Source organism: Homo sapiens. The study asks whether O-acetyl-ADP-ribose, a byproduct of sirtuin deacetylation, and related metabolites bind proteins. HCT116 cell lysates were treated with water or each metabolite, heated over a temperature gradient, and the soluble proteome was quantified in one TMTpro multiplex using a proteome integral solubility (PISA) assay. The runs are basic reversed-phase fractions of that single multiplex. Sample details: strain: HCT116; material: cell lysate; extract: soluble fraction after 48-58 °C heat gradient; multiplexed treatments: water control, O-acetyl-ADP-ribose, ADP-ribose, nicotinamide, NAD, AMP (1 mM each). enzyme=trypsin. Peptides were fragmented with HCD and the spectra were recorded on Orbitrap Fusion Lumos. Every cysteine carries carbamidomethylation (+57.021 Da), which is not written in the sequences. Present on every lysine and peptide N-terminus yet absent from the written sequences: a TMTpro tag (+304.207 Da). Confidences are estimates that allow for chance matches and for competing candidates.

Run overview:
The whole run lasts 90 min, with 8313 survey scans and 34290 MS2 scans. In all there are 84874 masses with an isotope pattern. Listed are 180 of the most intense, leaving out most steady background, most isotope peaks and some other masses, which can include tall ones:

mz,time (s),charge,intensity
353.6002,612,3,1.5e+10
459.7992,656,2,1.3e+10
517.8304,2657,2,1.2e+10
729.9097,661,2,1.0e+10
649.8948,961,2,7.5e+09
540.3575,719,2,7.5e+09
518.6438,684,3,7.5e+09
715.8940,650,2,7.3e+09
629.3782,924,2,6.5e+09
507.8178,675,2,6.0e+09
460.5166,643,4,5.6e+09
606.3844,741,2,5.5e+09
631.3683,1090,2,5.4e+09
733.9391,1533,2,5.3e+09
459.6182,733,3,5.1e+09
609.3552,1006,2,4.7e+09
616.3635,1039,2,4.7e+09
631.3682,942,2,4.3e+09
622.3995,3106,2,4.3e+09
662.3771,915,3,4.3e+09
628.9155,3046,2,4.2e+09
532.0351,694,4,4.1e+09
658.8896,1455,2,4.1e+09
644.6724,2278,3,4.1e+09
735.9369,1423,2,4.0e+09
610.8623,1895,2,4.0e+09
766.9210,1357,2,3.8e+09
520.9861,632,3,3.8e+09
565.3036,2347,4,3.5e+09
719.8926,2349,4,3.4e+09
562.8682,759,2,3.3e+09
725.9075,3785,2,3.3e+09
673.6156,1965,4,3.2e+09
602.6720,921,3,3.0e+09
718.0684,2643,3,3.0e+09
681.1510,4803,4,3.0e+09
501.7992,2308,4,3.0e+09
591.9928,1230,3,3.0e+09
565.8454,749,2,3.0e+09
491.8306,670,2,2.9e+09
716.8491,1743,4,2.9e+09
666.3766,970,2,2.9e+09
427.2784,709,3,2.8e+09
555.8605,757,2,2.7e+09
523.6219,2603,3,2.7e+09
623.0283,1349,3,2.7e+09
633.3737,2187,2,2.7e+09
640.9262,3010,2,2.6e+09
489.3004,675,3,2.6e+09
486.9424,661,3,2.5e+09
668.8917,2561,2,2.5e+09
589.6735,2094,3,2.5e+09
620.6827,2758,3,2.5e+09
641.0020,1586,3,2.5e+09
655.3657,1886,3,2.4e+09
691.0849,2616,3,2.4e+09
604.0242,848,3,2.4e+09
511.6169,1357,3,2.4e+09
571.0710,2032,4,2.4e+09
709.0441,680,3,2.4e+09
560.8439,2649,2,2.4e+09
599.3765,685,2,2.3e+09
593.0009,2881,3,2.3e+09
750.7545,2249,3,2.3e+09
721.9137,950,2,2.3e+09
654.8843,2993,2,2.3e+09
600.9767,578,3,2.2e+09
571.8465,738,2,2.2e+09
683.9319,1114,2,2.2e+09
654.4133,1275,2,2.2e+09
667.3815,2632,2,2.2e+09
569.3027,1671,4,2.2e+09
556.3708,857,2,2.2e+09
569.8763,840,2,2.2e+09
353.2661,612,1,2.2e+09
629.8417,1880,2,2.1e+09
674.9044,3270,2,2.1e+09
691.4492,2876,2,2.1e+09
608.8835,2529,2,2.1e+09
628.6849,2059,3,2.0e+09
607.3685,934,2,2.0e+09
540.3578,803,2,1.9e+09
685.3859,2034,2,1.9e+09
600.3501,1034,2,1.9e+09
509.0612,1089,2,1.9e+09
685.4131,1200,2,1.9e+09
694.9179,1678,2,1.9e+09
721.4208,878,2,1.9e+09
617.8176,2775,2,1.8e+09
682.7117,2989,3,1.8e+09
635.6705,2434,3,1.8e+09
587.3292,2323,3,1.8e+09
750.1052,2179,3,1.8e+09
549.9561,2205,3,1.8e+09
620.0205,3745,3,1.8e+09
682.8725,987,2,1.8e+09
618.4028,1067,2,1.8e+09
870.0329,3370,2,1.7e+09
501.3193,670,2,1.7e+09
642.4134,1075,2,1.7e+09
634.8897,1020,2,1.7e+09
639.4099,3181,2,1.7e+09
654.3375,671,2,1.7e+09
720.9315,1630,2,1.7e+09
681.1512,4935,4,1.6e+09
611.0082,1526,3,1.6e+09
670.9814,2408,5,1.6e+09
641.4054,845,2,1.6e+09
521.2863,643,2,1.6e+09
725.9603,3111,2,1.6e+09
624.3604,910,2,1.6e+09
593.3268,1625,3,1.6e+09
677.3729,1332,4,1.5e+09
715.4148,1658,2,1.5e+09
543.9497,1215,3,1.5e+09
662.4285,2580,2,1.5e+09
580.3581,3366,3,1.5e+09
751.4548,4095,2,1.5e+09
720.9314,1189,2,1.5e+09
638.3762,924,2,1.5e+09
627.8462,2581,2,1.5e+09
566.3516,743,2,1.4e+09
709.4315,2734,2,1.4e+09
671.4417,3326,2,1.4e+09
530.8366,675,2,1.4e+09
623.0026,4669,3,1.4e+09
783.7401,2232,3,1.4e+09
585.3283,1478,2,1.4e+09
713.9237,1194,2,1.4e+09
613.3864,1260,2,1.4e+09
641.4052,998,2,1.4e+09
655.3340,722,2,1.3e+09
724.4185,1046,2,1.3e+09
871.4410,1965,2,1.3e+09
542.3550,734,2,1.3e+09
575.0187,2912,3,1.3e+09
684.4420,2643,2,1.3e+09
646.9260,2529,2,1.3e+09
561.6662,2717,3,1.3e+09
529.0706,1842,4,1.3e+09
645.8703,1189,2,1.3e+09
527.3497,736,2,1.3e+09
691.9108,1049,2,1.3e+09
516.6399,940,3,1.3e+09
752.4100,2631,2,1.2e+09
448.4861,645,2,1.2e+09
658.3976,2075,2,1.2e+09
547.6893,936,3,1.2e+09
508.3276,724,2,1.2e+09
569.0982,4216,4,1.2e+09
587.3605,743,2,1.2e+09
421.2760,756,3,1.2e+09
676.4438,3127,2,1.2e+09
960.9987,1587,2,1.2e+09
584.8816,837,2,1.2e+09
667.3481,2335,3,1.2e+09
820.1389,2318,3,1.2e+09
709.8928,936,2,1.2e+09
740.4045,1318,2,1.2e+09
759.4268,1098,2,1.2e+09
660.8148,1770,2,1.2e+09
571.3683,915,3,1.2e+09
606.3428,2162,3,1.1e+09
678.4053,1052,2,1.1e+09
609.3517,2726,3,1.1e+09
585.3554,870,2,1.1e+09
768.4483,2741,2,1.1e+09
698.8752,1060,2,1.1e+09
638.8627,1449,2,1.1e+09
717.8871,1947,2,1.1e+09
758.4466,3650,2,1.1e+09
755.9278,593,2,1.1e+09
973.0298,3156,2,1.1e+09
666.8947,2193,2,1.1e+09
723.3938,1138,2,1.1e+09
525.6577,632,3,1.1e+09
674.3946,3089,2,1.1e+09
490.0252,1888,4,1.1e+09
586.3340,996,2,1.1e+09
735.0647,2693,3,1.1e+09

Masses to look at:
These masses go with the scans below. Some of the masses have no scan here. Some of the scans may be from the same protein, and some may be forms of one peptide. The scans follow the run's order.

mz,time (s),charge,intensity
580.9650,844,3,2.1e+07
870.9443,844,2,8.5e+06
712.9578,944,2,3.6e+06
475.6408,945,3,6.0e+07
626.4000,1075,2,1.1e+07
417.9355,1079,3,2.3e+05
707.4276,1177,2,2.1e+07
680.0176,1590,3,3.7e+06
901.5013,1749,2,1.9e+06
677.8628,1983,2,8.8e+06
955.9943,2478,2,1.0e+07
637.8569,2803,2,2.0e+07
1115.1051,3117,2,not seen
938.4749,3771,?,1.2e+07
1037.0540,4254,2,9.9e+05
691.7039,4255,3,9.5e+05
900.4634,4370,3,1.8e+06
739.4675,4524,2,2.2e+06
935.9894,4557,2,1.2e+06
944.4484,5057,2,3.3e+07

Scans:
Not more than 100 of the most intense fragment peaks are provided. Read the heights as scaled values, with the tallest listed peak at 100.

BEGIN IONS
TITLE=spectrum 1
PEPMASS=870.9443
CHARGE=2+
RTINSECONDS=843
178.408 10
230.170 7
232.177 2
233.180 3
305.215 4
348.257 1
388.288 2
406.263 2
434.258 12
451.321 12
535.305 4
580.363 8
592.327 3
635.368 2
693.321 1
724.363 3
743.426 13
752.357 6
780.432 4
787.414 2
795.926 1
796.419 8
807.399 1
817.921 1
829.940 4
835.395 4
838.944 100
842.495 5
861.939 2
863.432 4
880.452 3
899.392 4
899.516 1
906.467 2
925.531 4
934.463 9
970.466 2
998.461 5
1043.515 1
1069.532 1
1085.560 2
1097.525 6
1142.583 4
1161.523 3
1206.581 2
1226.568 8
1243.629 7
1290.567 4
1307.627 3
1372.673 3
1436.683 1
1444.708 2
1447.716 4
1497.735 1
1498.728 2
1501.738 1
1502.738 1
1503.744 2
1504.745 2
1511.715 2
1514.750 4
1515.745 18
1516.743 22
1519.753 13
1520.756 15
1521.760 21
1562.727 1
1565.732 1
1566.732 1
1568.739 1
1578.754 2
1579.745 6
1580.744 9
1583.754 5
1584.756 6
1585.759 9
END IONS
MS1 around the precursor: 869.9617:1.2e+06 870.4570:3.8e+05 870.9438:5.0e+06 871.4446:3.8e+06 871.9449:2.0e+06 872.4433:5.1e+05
Putative IDs:
1. ETGCM[+15.9949]VYEK, high
From: Sodium-coupled neutral amino acid symporter 1 (SLC38A1, Q9H2H9)
Ion assignments: 305.22 = cleaved tag, 406.26 = a1, 434.26 = b1, 451.32 = y1, 535.31 = b2, 580.36 = y2, 592.33 = b3, 724.36 = a4, 743.43 = y3, 752.36 = b4, 835.40 = b5-CH4SO, 838.94 = p-CH4SO++, 842.50 = y4, 861.94 = p-H2O++, 899.39 = b5, 925.53 = y5-CH4SO, 934.46 = b6-CH4SO, 970.47 = a6, 998.46 = b6, 1085.56 = y6-CH4SO, 1097.53 = b7-CH4SO, 1142.58 = y7-CH4SO, 1161.52 = b7, 1206.58 = y7, 1226.57 = b8-CH4SO, 1243.63 = y8-CH4SO, 1290.57 = b8, 1307.63 = y8

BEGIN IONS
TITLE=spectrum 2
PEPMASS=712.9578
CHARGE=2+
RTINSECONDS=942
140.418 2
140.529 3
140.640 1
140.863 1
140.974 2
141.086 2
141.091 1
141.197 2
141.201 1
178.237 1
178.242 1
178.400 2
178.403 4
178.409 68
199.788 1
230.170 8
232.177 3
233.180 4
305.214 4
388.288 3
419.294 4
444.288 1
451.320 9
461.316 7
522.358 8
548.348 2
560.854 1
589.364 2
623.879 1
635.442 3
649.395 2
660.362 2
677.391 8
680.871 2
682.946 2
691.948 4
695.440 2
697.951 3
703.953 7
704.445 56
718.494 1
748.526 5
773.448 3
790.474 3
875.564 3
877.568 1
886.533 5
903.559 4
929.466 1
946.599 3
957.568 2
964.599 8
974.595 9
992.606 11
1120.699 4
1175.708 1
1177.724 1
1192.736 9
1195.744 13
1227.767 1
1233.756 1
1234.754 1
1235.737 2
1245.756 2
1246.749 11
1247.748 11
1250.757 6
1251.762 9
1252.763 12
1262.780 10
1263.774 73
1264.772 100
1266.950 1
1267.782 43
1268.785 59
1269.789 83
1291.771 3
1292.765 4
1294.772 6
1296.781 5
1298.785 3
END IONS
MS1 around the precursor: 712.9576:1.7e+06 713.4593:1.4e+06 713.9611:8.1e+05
Putative IDs:
1. RSELIAK, high
From: Protein SET (SET, Q01105) (or a close relative)
Ion assignments: 305.21 = cleaved tag, 451.32 = y1, 461.32 = b1, 522.36 = y2, 548.35 = b2, 635.44 = y3, 649.40 = a3, 660.36 = b3-NH3, 677.39 = b3, 703.95 = p-H2O++, 704.45 = p-NH3++, 748.53 = y4, 773.45 = b4-NH3, 790.47 = b4, 875.56 = a5, 877.57 = y5, 886.53 = b5-NH3, 903.56 = b5, 946.60 = y6-H2O, 957.57 = b6-NH3, 964.60 = y6, 974.60 = b6

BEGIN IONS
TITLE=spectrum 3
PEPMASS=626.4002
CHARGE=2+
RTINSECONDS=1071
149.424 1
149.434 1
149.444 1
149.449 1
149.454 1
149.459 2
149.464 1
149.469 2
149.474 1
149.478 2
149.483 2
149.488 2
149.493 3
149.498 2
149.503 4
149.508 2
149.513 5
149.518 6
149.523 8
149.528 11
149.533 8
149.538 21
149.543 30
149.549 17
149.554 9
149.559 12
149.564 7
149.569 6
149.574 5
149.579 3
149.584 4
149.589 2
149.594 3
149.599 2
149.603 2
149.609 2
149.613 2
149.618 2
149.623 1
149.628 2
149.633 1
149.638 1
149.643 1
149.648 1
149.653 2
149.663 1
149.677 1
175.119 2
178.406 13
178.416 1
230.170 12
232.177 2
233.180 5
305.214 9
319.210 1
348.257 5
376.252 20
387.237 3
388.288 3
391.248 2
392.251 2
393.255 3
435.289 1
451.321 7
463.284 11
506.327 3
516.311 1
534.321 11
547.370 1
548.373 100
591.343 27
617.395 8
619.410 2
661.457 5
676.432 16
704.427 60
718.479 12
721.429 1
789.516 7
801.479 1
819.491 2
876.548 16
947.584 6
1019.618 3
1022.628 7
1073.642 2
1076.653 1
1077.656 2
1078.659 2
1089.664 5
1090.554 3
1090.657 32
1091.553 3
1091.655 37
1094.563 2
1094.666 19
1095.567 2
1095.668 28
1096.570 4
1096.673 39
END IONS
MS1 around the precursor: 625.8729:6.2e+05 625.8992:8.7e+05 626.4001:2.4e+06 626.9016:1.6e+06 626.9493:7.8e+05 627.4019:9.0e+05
Putative IDs:
1. ASAGLPK, high
From: Protein SET (SET, Q01105) (or a close relative)
Ion assignments: 305.21 = cleaved tag, 348.26 = a1, 376.25 = b1, 435.29 = a2, 451.32 = y1, 463.28 = b2, 506.33 = a3, 516.31 = b3-H2O, 534.32 = b3, 548.37 = y2, 591.34 = b4, 617.40 = p-H2O++, 661.46 = y3, 676.43 = a5, 704.43 = b5, 718.48 = y4, 789.52 = y5, 801.48 = b6, 876.55 = y6

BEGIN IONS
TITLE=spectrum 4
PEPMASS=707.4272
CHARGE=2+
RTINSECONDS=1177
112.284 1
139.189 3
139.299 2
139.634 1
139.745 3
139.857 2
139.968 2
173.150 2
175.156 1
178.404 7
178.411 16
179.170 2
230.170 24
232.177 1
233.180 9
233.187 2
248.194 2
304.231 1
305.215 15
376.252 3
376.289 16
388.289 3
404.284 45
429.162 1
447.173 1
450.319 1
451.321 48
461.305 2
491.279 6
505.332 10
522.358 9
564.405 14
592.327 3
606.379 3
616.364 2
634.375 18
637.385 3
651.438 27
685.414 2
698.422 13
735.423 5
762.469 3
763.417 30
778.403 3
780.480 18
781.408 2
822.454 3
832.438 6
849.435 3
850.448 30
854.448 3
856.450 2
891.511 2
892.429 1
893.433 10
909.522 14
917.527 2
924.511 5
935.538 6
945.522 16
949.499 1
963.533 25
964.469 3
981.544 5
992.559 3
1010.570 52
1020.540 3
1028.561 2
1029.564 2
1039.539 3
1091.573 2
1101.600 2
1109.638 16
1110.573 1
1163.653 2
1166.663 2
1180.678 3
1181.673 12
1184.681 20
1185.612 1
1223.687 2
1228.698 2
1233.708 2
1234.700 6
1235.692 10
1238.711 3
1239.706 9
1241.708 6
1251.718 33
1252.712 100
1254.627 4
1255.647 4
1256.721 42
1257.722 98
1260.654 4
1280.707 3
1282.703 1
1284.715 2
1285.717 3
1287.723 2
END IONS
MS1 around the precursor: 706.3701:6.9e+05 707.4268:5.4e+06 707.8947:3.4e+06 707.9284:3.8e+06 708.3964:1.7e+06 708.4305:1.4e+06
Putative IDs:
1. VTEESIK, low
2. VTESEIK, very low
Ion assignments, assuming the first: 305.22 = cleaved tag, 376.29 = a1, 404.28 = b1, 447.17 = internal TEES, 451.32 = y1, 505.33 = b2, 564.41 = y2, 606.38 = a3, 616.36 = b3-H2O, 634.38 = b3, 651.44 = y3, 698.42 = p-H2O++, 735.42 = a4, 762.47 = y4-H2O, 763.42 = b4, 780.48 = y4, 822.45 = a5, 832.44 = b5-H2O, 850.45 = b5, 891.51 = y5-H2O, 909.52 = y5, 935.54 = a6, 945.52 = b6-H2O, 963.53 = b6, 992.56 = y6-H2O, 1010.57 = y6

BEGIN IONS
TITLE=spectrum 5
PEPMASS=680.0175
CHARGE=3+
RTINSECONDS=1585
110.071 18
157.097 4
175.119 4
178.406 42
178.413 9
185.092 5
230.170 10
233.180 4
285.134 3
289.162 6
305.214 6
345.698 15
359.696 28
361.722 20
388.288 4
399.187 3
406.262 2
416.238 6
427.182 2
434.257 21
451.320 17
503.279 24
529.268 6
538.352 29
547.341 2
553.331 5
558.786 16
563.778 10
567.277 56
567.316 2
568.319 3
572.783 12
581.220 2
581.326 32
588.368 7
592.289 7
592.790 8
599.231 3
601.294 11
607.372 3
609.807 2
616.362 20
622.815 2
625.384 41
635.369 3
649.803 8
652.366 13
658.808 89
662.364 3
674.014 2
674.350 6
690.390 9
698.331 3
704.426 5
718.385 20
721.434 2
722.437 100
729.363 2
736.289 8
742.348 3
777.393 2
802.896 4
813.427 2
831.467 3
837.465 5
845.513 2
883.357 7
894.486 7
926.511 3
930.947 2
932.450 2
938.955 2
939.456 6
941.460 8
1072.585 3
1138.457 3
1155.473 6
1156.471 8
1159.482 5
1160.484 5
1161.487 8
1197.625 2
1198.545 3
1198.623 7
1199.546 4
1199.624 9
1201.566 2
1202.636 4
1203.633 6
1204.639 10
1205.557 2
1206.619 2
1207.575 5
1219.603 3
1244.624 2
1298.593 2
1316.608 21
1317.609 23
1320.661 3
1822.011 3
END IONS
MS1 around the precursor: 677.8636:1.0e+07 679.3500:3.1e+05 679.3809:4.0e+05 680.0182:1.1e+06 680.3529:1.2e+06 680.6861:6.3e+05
Putative IDs:
1. EFHLN[-17.0265]ESGDPSSK, medium
From: Protein SET (SET, Q01105) (or a close relative), if the peptide is right
Ion assignments: 110.07 = immonium H, 157.10 = internal PS-CO, 185.09 = internal PS, 285.13 = internal FH, 305.21 = cleaved tag, 359.70 = b3++, 361.72 = y4++, 406.26 = a1, 416.24 = b4++, 427.18 = internal LN[-17.0265]ES, 434.26 = b1, 451.32 = y1, 529.27 = b6++, 538.35 = y2, 553.33 = a2, 563.78 = b7-H2O++, 572.78 = b7++, 581.33 = b2, 592.29 = b8-H2O++, 592.79 = b8-H2O++ iso1, 601.29 = b8++, 607.37 = y3-H2O, 625.38 = y3, 649.80 = b9-H2O++, 658.81 = b9++, 674.01 = p-H2O+++, 690.39 = a3, 698.33 = b10-H2O++, 704.43 = y4-H2O, 718.39 = b3, 722.44 = y4, 729.36 = y11++, 802.90 = y12++, 831.47 = b4, 837.47 = y5, 894.49 = y6, 1207.58 = y9, 1298.59 = b9-H2O, 1316.61 = b9, 1317.61 = b9 iso1, 1320.66 = y10

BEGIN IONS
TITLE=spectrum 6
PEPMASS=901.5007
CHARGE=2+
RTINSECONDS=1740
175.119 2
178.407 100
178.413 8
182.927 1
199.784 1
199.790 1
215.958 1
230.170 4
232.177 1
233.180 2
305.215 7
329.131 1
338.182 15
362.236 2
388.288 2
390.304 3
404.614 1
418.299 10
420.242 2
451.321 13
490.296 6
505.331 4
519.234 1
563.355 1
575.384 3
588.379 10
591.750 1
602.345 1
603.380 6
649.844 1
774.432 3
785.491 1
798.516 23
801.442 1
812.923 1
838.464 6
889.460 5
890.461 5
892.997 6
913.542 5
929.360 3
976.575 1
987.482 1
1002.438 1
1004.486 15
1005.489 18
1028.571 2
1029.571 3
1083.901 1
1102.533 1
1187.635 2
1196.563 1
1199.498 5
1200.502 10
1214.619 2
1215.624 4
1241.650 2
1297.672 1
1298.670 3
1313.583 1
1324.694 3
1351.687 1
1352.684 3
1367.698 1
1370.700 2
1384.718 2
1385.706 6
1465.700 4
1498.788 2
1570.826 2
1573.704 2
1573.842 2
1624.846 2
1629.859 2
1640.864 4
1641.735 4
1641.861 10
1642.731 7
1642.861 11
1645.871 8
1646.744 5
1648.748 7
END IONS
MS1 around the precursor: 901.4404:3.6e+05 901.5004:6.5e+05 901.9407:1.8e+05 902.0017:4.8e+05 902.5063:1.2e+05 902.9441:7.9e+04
Putative IDs:
1. LSGPDDDPLHK, high
From: Dipeptidyl peptidase 9 (DPP9, Q86TI2)
Ion assignments: 305.22 = cleaved tag, 390.30 = a1, 418.30 = b1, 451.32 = y1, 505.33 = b2, 588.38 = y2, 774.43 = b5, 798.52 = y4, 889.46 = b6, 890.46 = b6 iso1, 913.54 = y5, 1004.49 = b7, 1005.49 = b7 iso1, 1028.57 = y6, 1214.62 = b9, 1297.67 = y9, 1351.69 = b10

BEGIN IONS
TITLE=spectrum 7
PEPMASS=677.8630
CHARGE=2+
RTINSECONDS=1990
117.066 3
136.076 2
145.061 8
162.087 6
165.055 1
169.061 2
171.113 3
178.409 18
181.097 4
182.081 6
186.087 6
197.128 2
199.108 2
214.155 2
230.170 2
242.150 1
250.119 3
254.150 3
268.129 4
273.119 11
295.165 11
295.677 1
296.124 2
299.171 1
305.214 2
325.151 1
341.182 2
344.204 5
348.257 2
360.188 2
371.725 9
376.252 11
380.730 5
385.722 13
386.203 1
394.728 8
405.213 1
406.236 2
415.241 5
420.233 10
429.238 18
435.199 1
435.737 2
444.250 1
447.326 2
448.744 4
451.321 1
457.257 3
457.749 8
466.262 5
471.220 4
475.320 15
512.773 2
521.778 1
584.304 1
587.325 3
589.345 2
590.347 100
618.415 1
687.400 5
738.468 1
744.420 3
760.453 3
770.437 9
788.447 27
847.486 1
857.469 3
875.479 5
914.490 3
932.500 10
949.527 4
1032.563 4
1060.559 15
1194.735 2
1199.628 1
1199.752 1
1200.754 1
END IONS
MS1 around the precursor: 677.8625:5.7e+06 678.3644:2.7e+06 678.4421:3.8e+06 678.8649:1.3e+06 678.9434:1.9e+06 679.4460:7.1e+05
Putative IDs:
1. AVDPTSGQLY, high
From: Nuclear pore membrane glycoprotein 210 (NUP210, Q8TEM1)
Ion assignments: 117.07 = internal SG-CO, 136.08 = immonium Y, 145.06 = internal SG, 171.11 = internal PT-CO, 181.10 = internal PT-H2O, 182.08 = y1, 186.09 = internal GQ, 199.11 = internal PT, 214.16 = internal QL-CO, 242.15 = internal QL, 273.12 = internal SGQ, 295.17 = y2, 299.17 = internal GQL, 305.21 = cleaved tag, 348.26 = a1, 376.25 = b1, 386.20 = internal SGQL, 405.21 = y3-H2O, 447.33 = a2, 471.22 = internal PTSGQ, 475.32 = b2, 584.30 = internal PTSGQL, 590.35 = b3, 687.40 = b4, 760.45 = a5, 770.44 = b5-H2O, 788.45 = b5, 847.49 = a6, 857.47 = b6-H2O, 875.48 = b6, 914.49 = b7-H2O, 932.50 = b7, 1032.56 = a8, 1060.56 = b8

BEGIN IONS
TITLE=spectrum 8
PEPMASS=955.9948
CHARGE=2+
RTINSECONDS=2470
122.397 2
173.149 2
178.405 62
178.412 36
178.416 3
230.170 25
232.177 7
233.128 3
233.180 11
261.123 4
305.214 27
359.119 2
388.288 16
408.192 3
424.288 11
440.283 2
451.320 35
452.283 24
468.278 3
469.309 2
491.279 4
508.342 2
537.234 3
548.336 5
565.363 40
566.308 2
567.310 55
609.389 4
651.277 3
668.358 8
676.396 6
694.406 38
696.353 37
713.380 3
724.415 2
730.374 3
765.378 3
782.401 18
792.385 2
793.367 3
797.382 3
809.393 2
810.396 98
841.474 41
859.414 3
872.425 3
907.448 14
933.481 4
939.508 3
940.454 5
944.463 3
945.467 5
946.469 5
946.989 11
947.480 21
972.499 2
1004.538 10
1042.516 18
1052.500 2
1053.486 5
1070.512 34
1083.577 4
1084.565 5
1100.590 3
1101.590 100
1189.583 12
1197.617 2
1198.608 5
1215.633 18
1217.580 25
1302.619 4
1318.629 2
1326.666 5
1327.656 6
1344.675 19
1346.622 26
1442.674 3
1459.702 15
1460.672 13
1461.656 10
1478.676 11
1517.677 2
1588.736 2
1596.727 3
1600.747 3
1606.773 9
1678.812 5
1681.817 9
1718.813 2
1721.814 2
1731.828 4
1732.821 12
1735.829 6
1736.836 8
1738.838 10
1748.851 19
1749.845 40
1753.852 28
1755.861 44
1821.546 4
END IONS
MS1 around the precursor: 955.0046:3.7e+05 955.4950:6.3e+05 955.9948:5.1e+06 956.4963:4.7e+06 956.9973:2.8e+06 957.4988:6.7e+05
Putative IDs:
1. FDENPYFENK, high
From: Protein SET (SET, Q01105) (or a close relative)
Ion assignments: 233.13 = internal PY-CO, 261.12 = internal PY, 305.21 = cleaved tag, 359.12 = internal DEN, 408.19 = internal PYF, 424.29 = a1, 451.32 = y1, 452.28 = b1, 537.23 = internal PYFE, 548.34 = y2-NH3, 565.36 = y2, 567.31 = b2, 651.28 = internal PYFEN, 668.36 = a3, 676.40 = y3-H2O, 694.41 = y3, 696.35 = b3, 782.40 = a4, 792.39 = b4-H2O, 793.37 = b4-NH3, 810.40 = b4, 841.47 = y4, 907.45 = b5, 946.99 = p-H2O++, 947.48 = p-NH3++, 1004.54 = y5, 1042.52 = a6, 1052.50 = b6-H2O, 1053.49 = b6-NH3, 1070.51 = b6, 1083.58 = y6-H2O, 1084.57 = y6-NH3, 1101.59 = y6, 1189.58 = a7, 1197.62 = y7-H2O, 1198.61 = y7-NH3, 1215.63 = y7, 1217.58 = b7, 1318.63 = a8, 1326.67 = y8-H2O, 1327.66 = y8-NH3, 1344.68 = y8, 1346.62 = b8, 1459.70 = y9, 1460.67 = b9

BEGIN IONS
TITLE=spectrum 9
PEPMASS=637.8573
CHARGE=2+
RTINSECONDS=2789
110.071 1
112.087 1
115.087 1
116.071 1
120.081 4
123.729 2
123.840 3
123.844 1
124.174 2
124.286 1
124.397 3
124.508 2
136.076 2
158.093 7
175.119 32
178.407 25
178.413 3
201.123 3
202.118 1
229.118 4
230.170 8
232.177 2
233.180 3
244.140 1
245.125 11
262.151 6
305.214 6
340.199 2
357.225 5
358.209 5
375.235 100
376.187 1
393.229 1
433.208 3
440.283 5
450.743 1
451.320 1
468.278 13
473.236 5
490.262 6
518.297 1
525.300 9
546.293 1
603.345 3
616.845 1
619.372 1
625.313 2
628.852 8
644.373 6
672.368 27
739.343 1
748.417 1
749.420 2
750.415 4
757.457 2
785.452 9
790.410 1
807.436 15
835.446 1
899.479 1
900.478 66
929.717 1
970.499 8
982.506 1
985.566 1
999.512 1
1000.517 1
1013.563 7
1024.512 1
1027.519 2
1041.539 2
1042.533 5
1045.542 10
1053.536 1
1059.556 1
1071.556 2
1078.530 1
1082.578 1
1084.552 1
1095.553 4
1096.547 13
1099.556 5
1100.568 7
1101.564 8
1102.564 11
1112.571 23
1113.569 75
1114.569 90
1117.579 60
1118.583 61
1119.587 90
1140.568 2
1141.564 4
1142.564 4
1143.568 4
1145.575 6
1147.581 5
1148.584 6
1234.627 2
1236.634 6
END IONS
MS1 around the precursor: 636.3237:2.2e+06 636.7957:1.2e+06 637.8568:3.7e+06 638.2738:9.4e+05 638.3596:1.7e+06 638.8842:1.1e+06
Putative IDs:
1. YGFIDLSR, high
From: Dipeptidyl peptidase 9 (DPP9, Q86TI2)
Ion assignments: 112.09 = immonium R-NH3, 120.08 = immonium F, 136.08 = immonium Y, 158.09 = y1-NH3, 175.12 = y1, 244.14 = y2-H2O, 245.13 = y2-NH3, 262.15 = y2, 305.21 = cleaved tag, 357.23 = y3-H2O, 358.21 = y3-NH3, 375.24 = y3, 376.19 = internal FID, 433.21 = internal GFID, 440.28 = a1, 468.28 = b1, 473.24 = y4-NH3, 490.26 = y4, 525.30 = b2, 603.35 = y5, 628.85 = p-H2O++, 644.37 = a3, 672.37 = b3, 750.42 = y6, 757.46 = a4, 785.45 = b4, 790.41 = y7-NH3, 807.44 = y7, 900.48 = b5, 985.57 = a6, 1013.56 = b6, 1082.58 = b7-H2O

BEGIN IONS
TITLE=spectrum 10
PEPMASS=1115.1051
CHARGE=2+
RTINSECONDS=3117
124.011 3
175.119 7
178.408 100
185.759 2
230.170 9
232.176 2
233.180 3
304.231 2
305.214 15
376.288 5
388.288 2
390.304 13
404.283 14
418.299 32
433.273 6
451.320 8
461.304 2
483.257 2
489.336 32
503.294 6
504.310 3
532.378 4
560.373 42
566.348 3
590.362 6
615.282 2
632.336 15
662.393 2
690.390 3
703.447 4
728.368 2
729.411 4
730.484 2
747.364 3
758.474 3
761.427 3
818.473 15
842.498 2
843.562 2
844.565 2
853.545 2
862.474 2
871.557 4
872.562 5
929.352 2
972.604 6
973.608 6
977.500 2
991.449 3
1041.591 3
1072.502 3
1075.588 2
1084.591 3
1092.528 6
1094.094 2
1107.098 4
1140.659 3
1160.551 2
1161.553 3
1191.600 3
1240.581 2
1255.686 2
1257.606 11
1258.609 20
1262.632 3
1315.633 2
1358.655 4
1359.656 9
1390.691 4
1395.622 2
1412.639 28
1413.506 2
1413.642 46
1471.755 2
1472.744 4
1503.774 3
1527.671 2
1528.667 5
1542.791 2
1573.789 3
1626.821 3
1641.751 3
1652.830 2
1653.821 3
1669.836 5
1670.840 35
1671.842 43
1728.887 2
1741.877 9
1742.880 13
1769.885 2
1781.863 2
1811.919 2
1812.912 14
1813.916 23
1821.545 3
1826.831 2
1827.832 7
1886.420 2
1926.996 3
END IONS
Putative IDs:
1. IAAPTITPGLNEDESLQR, high
From: Peripheral plasma membrane protein CASK (CASK, O14936)
Ion assignments: 175.12 = y1, 305.21 = cleaved tag, 390.30 = a1, 418.30 = b1, 489.34 = b2, 503.29 = y4, 532.38 = a3, 560.37 = b3, 632.34 = y5, 747.36 = y6, 758.47 = b5, 843.56 = a6, 844.57 = a6 iso1, 853.55 = b6-H2O, 871.56 = b6, 872.56 = b6 iso1, 972.60 = b7, 973.61 = b7 iso1, 1160.55 = y10, 1240.58 = y11-NH3, 1257.61 = y11, 1358.66 = y12, 1669.84 = y15, 1811.92 = y17

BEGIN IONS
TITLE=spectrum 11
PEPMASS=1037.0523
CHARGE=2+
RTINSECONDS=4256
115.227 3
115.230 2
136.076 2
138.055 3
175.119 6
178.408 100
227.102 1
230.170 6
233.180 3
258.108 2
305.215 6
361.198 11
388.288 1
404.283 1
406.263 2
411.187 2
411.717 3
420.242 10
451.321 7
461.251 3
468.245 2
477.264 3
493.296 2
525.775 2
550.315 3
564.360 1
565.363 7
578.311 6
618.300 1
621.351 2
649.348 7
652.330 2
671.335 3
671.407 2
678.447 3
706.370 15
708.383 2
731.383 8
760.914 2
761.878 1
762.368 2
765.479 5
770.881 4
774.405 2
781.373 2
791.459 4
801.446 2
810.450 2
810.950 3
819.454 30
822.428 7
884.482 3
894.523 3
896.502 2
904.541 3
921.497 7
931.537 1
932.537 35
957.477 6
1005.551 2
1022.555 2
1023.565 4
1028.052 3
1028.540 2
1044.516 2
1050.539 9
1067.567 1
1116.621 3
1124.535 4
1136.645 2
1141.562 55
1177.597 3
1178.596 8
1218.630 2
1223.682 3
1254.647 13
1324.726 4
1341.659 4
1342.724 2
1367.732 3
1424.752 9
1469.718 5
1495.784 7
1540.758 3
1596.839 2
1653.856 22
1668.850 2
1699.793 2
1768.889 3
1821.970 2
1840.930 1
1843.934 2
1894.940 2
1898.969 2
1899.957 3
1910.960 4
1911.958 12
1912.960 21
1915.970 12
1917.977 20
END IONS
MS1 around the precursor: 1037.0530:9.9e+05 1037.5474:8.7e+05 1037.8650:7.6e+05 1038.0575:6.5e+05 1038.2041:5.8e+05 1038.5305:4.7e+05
Putative IDs:
1. N[+0.9840]GTAGLIPSPELQEWR, high
From: Peripheral plasma membrane protein CASK (CASK, O14936)
Ion assignments: 175.12 = y1, 227.10 = internal PE, 258.11 = internal QE, 305.22 = cleaved tag, 361.20 = y2, 411.19 = internal PSPE, 420.24 = b1, 468.25 = internal PELQ, 477.26 = b2, 550.32 = a3, 578.31 = b3, 618.30 = y4, 621.35 = a4, 649.35 = b4, 652.33 = internal PSPELQ, 706.37 = b5, 731.38 = y5, 791.46 = a6, 801.45 = b6-H2O, 819.45 = b6, 904.54 = a7, 932.54 = b7, 957.48 = y7, 1028.05 = p-H2O++, 1028.54 = p-NH3++, 1044.52 = y8, 1116.62 = b9, 1124.54 = y9-NH3, 1141.56 = y9, 1254.65 = y10, 1342.72 = b11, 1367.73 = y11, 1424.75 = y12, 1495.78 = y13, 1596.84 = y14, 1653.86 = y15, 1898.97 = b15, 1899.96 = b15 iso1

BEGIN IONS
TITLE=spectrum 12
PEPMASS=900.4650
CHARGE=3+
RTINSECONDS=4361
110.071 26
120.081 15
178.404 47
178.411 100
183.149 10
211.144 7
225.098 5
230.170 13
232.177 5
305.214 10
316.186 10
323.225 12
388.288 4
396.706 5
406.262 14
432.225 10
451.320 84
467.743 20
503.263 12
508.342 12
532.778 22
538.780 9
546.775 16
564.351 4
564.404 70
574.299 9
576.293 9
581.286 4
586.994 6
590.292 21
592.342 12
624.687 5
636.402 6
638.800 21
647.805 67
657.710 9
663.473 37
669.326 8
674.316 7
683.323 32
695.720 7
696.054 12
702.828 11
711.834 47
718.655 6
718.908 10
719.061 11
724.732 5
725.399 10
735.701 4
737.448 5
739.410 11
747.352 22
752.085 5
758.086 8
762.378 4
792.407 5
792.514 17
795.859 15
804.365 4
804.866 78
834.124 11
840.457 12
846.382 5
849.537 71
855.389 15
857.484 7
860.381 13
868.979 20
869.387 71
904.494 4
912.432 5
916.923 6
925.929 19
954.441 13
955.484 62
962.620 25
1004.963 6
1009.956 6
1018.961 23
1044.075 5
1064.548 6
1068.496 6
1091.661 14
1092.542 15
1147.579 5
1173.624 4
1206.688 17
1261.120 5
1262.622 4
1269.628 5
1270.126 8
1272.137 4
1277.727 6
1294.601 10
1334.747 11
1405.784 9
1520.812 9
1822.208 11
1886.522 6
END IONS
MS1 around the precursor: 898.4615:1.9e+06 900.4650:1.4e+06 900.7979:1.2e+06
Putative IDs:
1. TWFTDHSDAGADELGEVIK, high
From: Protein SET (SET, Q01105)
Ion assignments: 110.07 = immonium H, 120.08 = immonium F, 225.10 = internal HS, 305.21 = cleaved tag, 406.26 = b1, 451.32 = y1, 546.78 = b6++, 564.35 = a2, 564.40 = y2, 581.29 = b7-H2O++, 590.29 = b7++, 592.34 = b2, 638.80 = b8-H2O++, 647.81 = b8++, 663.47 = y3, 674.32 = b9-H2O++, 683.32 = b9++, 702.83 = b10-H2O++, 711.83 = b10++, 739.41 = b3, 747.35 = b11++, 792.51 = y4, 795.86 = b12-H2O++, 804.87 = b12++, 840.46 = b4, 849.54 = y5, 860.38 = b13-H2O++, 869.39 = b13++, 916.92 = b14-H2O++, 925.93 = b14++, 954.44 = b15++, 955.48 = b5, 962.62 = y6, 1009.96 = b16-H2O++, 1018.96 = b16++, 1064.55 = a6, 1068.50 = b17++, 1091.66 = y7, 1092.54 = b6, 1206.69 = y8, 1277.73 = y9, 1294.60 = b8, 1334.75 = y10, 1405.78 = y11, 1520.81 = y12

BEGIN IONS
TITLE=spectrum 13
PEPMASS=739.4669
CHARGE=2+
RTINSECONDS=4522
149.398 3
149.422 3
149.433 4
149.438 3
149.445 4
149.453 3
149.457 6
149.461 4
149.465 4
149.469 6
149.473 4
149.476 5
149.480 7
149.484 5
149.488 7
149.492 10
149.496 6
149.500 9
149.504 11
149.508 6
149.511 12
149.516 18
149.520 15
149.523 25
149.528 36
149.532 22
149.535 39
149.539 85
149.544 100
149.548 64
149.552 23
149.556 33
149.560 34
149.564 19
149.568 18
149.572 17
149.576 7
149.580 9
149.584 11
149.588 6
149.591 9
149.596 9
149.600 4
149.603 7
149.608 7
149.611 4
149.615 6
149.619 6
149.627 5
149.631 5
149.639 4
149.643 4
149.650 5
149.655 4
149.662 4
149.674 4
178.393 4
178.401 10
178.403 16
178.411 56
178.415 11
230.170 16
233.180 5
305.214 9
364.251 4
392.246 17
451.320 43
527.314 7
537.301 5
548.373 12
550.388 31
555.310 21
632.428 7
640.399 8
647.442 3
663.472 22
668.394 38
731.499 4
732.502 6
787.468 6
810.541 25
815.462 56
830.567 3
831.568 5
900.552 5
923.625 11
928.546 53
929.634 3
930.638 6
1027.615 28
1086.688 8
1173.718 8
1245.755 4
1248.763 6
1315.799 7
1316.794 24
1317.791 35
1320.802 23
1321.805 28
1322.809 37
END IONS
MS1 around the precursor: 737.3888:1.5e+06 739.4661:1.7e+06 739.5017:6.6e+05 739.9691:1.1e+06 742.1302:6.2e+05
Putative IDs:
1. SYLFIVK, high
From: Sodium-coupled neutral amino acid symporter 1 (SLC38A1, Q9H2H9) (or a close relative)
Ion assignments: 305.21 = cleaved tag, 364.25 = a1, 392.25 = b1, 451.32 = y1, 527.31 = a2, 537.30 = b2-H2O, 550.39 = y2, 555.31 = b2, 640.40 = a3, 663.47 = y3, 668.39 = b3, 787.47 = a4, 810.54 = y4, 815.46 = b4, 900.55 = a5, 923.63 = y5, 928.55 = b5, 1027.62 = b6, 1086.69 = y6

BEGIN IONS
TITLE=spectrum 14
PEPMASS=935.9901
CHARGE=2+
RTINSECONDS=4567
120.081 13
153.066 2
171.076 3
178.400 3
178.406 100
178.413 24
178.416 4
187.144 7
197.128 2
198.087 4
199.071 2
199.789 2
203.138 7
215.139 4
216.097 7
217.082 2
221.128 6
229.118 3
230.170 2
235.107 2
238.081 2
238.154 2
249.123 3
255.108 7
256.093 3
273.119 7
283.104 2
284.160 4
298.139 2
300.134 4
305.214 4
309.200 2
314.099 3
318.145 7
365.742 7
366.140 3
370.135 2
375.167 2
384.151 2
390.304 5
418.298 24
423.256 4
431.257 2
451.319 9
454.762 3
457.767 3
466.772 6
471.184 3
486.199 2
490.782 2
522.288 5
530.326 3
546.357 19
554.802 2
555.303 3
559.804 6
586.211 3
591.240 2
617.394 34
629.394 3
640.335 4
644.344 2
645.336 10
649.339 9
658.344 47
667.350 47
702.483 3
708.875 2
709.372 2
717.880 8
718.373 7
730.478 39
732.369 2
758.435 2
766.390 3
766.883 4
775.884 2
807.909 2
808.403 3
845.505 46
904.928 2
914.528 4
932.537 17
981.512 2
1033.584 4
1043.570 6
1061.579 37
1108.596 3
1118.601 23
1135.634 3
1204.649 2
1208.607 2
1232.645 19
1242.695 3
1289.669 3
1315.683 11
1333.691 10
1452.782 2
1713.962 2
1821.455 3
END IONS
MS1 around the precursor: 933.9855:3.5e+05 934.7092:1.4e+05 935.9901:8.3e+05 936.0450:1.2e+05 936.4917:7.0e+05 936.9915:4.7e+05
Putative IDs:
1. IQALDSEGNTFSTLA, high
From: Nuclear pore membrane glycoprotein 210 (NUP210, Q8TEM1)
Ion assignments: 120.08 = immonium F, 203.14 = y2, 255.11 = internal GNT-H2O, 273.12 = internal GNT, 305.21 = cleaved tag, 390.30 = a1, 418.30 = b1, 546.36 = b2, 617.39 = b3, 702.48 = a4, 730.48 = b4, 845.51 = b5, 914.53 = b6-H2O, 932.54 = b6, 1033.58 = a7, 1043.57 = b7-H2O, 1061.58 = b7, 1118.60 = b8, 1204.65 = a9, 1232.65 = b9, 1315.68 = b10-H2O, 1333.69 = b10

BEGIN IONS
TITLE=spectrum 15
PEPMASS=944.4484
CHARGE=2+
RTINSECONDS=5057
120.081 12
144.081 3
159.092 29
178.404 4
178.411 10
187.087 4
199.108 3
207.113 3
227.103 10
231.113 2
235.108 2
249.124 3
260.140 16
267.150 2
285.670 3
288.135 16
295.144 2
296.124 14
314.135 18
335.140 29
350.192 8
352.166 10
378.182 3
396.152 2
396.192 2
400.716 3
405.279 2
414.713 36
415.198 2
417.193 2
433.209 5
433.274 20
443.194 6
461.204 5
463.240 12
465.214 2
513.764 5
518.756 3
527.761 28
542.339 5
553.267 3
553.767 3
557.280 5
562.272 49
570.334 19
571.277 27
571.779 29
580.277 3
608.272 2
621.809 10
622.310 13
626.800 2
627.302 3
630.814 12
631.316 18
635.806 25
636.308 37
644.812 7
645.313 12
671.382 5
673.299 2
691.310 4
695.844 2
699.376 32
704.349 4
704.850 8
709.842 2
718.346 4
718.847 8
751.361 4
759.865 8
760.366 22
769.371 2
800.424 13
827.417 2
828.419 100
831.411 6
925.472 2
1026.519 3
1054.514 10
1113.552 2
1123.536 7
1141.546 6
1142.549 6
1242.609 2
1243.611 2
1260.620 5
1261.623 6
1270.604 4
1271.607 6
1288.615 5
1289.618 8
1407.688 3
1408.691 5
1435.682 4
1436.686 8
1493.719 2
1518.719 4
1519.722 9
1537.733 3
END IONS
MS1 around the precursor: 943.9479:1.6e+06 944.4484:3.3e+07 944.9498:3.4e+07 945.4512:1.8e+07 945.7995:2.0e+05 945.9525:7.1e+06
Putative IDs:
1. QHEEPESFFTWF, high
From: Protein SET (SET, Q01105) (or a close relative)
Ion assignments: 120.08 = immonium F, 159.09 = immonium W, 199.11 = internal EP-CO, 207.11 = internal SF-CO, 227.10 = internal EP, 231.11 = internal FT-H2O, 235.11 = internal SF, 249.12 = internal FT, 260.14 = internal TW-CO, 267.15 = internal FF-CO, 288.14 = internal TW, 295.14 = internal FF, 296.12 = internal PES-H2O, 314.14 = internal PES, 352.17 = y2, 378.18 = internal FFT-H2O, 396.15 = internal HEE, 396.19 = internal FFT, 405.28 = a1, 433.27 = b1, 461.20 = internal PESF, 518.76 = b6-H2O++, 527.76 = b6++, 542.34 = a2, 562.27 = b7-H2O++, 570.33 = b2, 571.28 = b7++, 571.78 = b7++ iso1, 608.27 = internal PESFF, 635.81 = b8-H2O++, 636.31 = b8-H2O++ iso1, 644.81 = b8++, 671.38 = a3, 699.38 = b3, 718.35 = b9++, 759.87 = b10-H2O++, 800.42 = a4, 828.42 = b4, 925.47 = b5, 1026.52 = a6, 1054.51 = b6, 1113.55 = a7, 1123.54 = b7-H2O, 1141.55 = b7, 1142.55 = b7 iso1, 1260.62 = a8, 1261.62 = a8 iso1, 1270.60 = b8-H2O, 1271.61 = b8-H2O iso1, 1288.62 = b8, 1289.62 = b8 iso1, 1407.69 = a9, 1435.68 = b9, 1518.72 = b10-H2O

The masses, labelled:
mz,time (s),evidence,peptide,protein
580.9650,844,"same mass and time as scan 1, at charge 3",ETGCM[+15.9949]VYEK,SLC38A1
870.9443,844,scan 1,ETGCM[+15.9949]VYEK,SLC38A1
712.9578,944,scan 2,RSELIAK,SET (or a close relative)
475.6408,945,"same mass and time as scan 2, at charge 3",RSELIAK,SET (or a close relative)
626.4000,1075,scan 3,ASAGLPK,SET (or a close relative)
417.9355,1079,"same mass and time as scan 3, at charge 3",ASAGLPK,SET (or a close relative)
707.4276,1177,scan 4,VTEESIK (uncertain),-
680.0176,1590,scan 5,EFHLN[-17.0265]ESGDPSSK (uncertain),"SET (or a close relative), if the peptide is right"
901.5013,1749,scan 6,LSGPDDDPLHK,DPP9
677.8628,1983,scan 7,AVDPTSGQLY,NUP210
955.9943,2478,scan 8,FDENPYFENK,SET (or a close relative)
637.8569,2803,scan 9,YGFIDLSR,DPP9
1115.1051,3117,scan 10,IAAPTITPGLNEDESLQR,CASK
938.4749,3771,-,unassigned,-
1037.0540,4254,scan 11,N[+0.9840]GTAGLIPSPELQEWR,CASK
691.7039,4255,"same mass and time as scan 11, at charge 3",N[+0.9840]GTAGLIPSPELQEWR,CASK
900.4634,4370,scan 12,TWFTDHSDAGADELGEVIK,SET
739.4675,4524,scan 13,SYLFIVK,SLC38A1 (or a close relative)
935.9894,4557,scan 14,IQALDSEGNTFSTLA,NUP210
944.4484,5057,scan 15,QHEEPESFFTWF,SET (or a close relative)

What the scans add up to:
- Scans 1 and 13: 2 peptides of Sodium-coupled neutral amino acid symporter 1 (SLC38A1, Q9H2H9). These scans cover residues 128-136 and 164-170 of its 487 residues. 1 of the peptides could also come from a close relative.
- Scans 2, 3, 8, 12 and 15: 5 peptides of Protein SET (SET, Q01105). These scans cover residues 29-35, 84-90, 141-150 and 195-222 of its 290 residues. 4 of the peptides could also come from a close relative. Scan 5 may belong here too.
- Scans 6 and 9: 2 peptides of Dipeptidyl peptidase 9 (DPP9, Q86TI2). These scans cover residues 577-587 and 716-723 of its 863 residues.
- Scans 7 and 14: 2 peptides of Nuclear pore membrane glycoprotein 210 (NUP210, Q8TEM1). These scans cover residues 139-153 and 1259-1268 of its 1887 residues.
- Scans 10 and 11: 2 peptides of Peripheral plasma membrane protein CASK (CASK, O14936). These scans cover residues 666-681 and 857-874 of its 926 residues.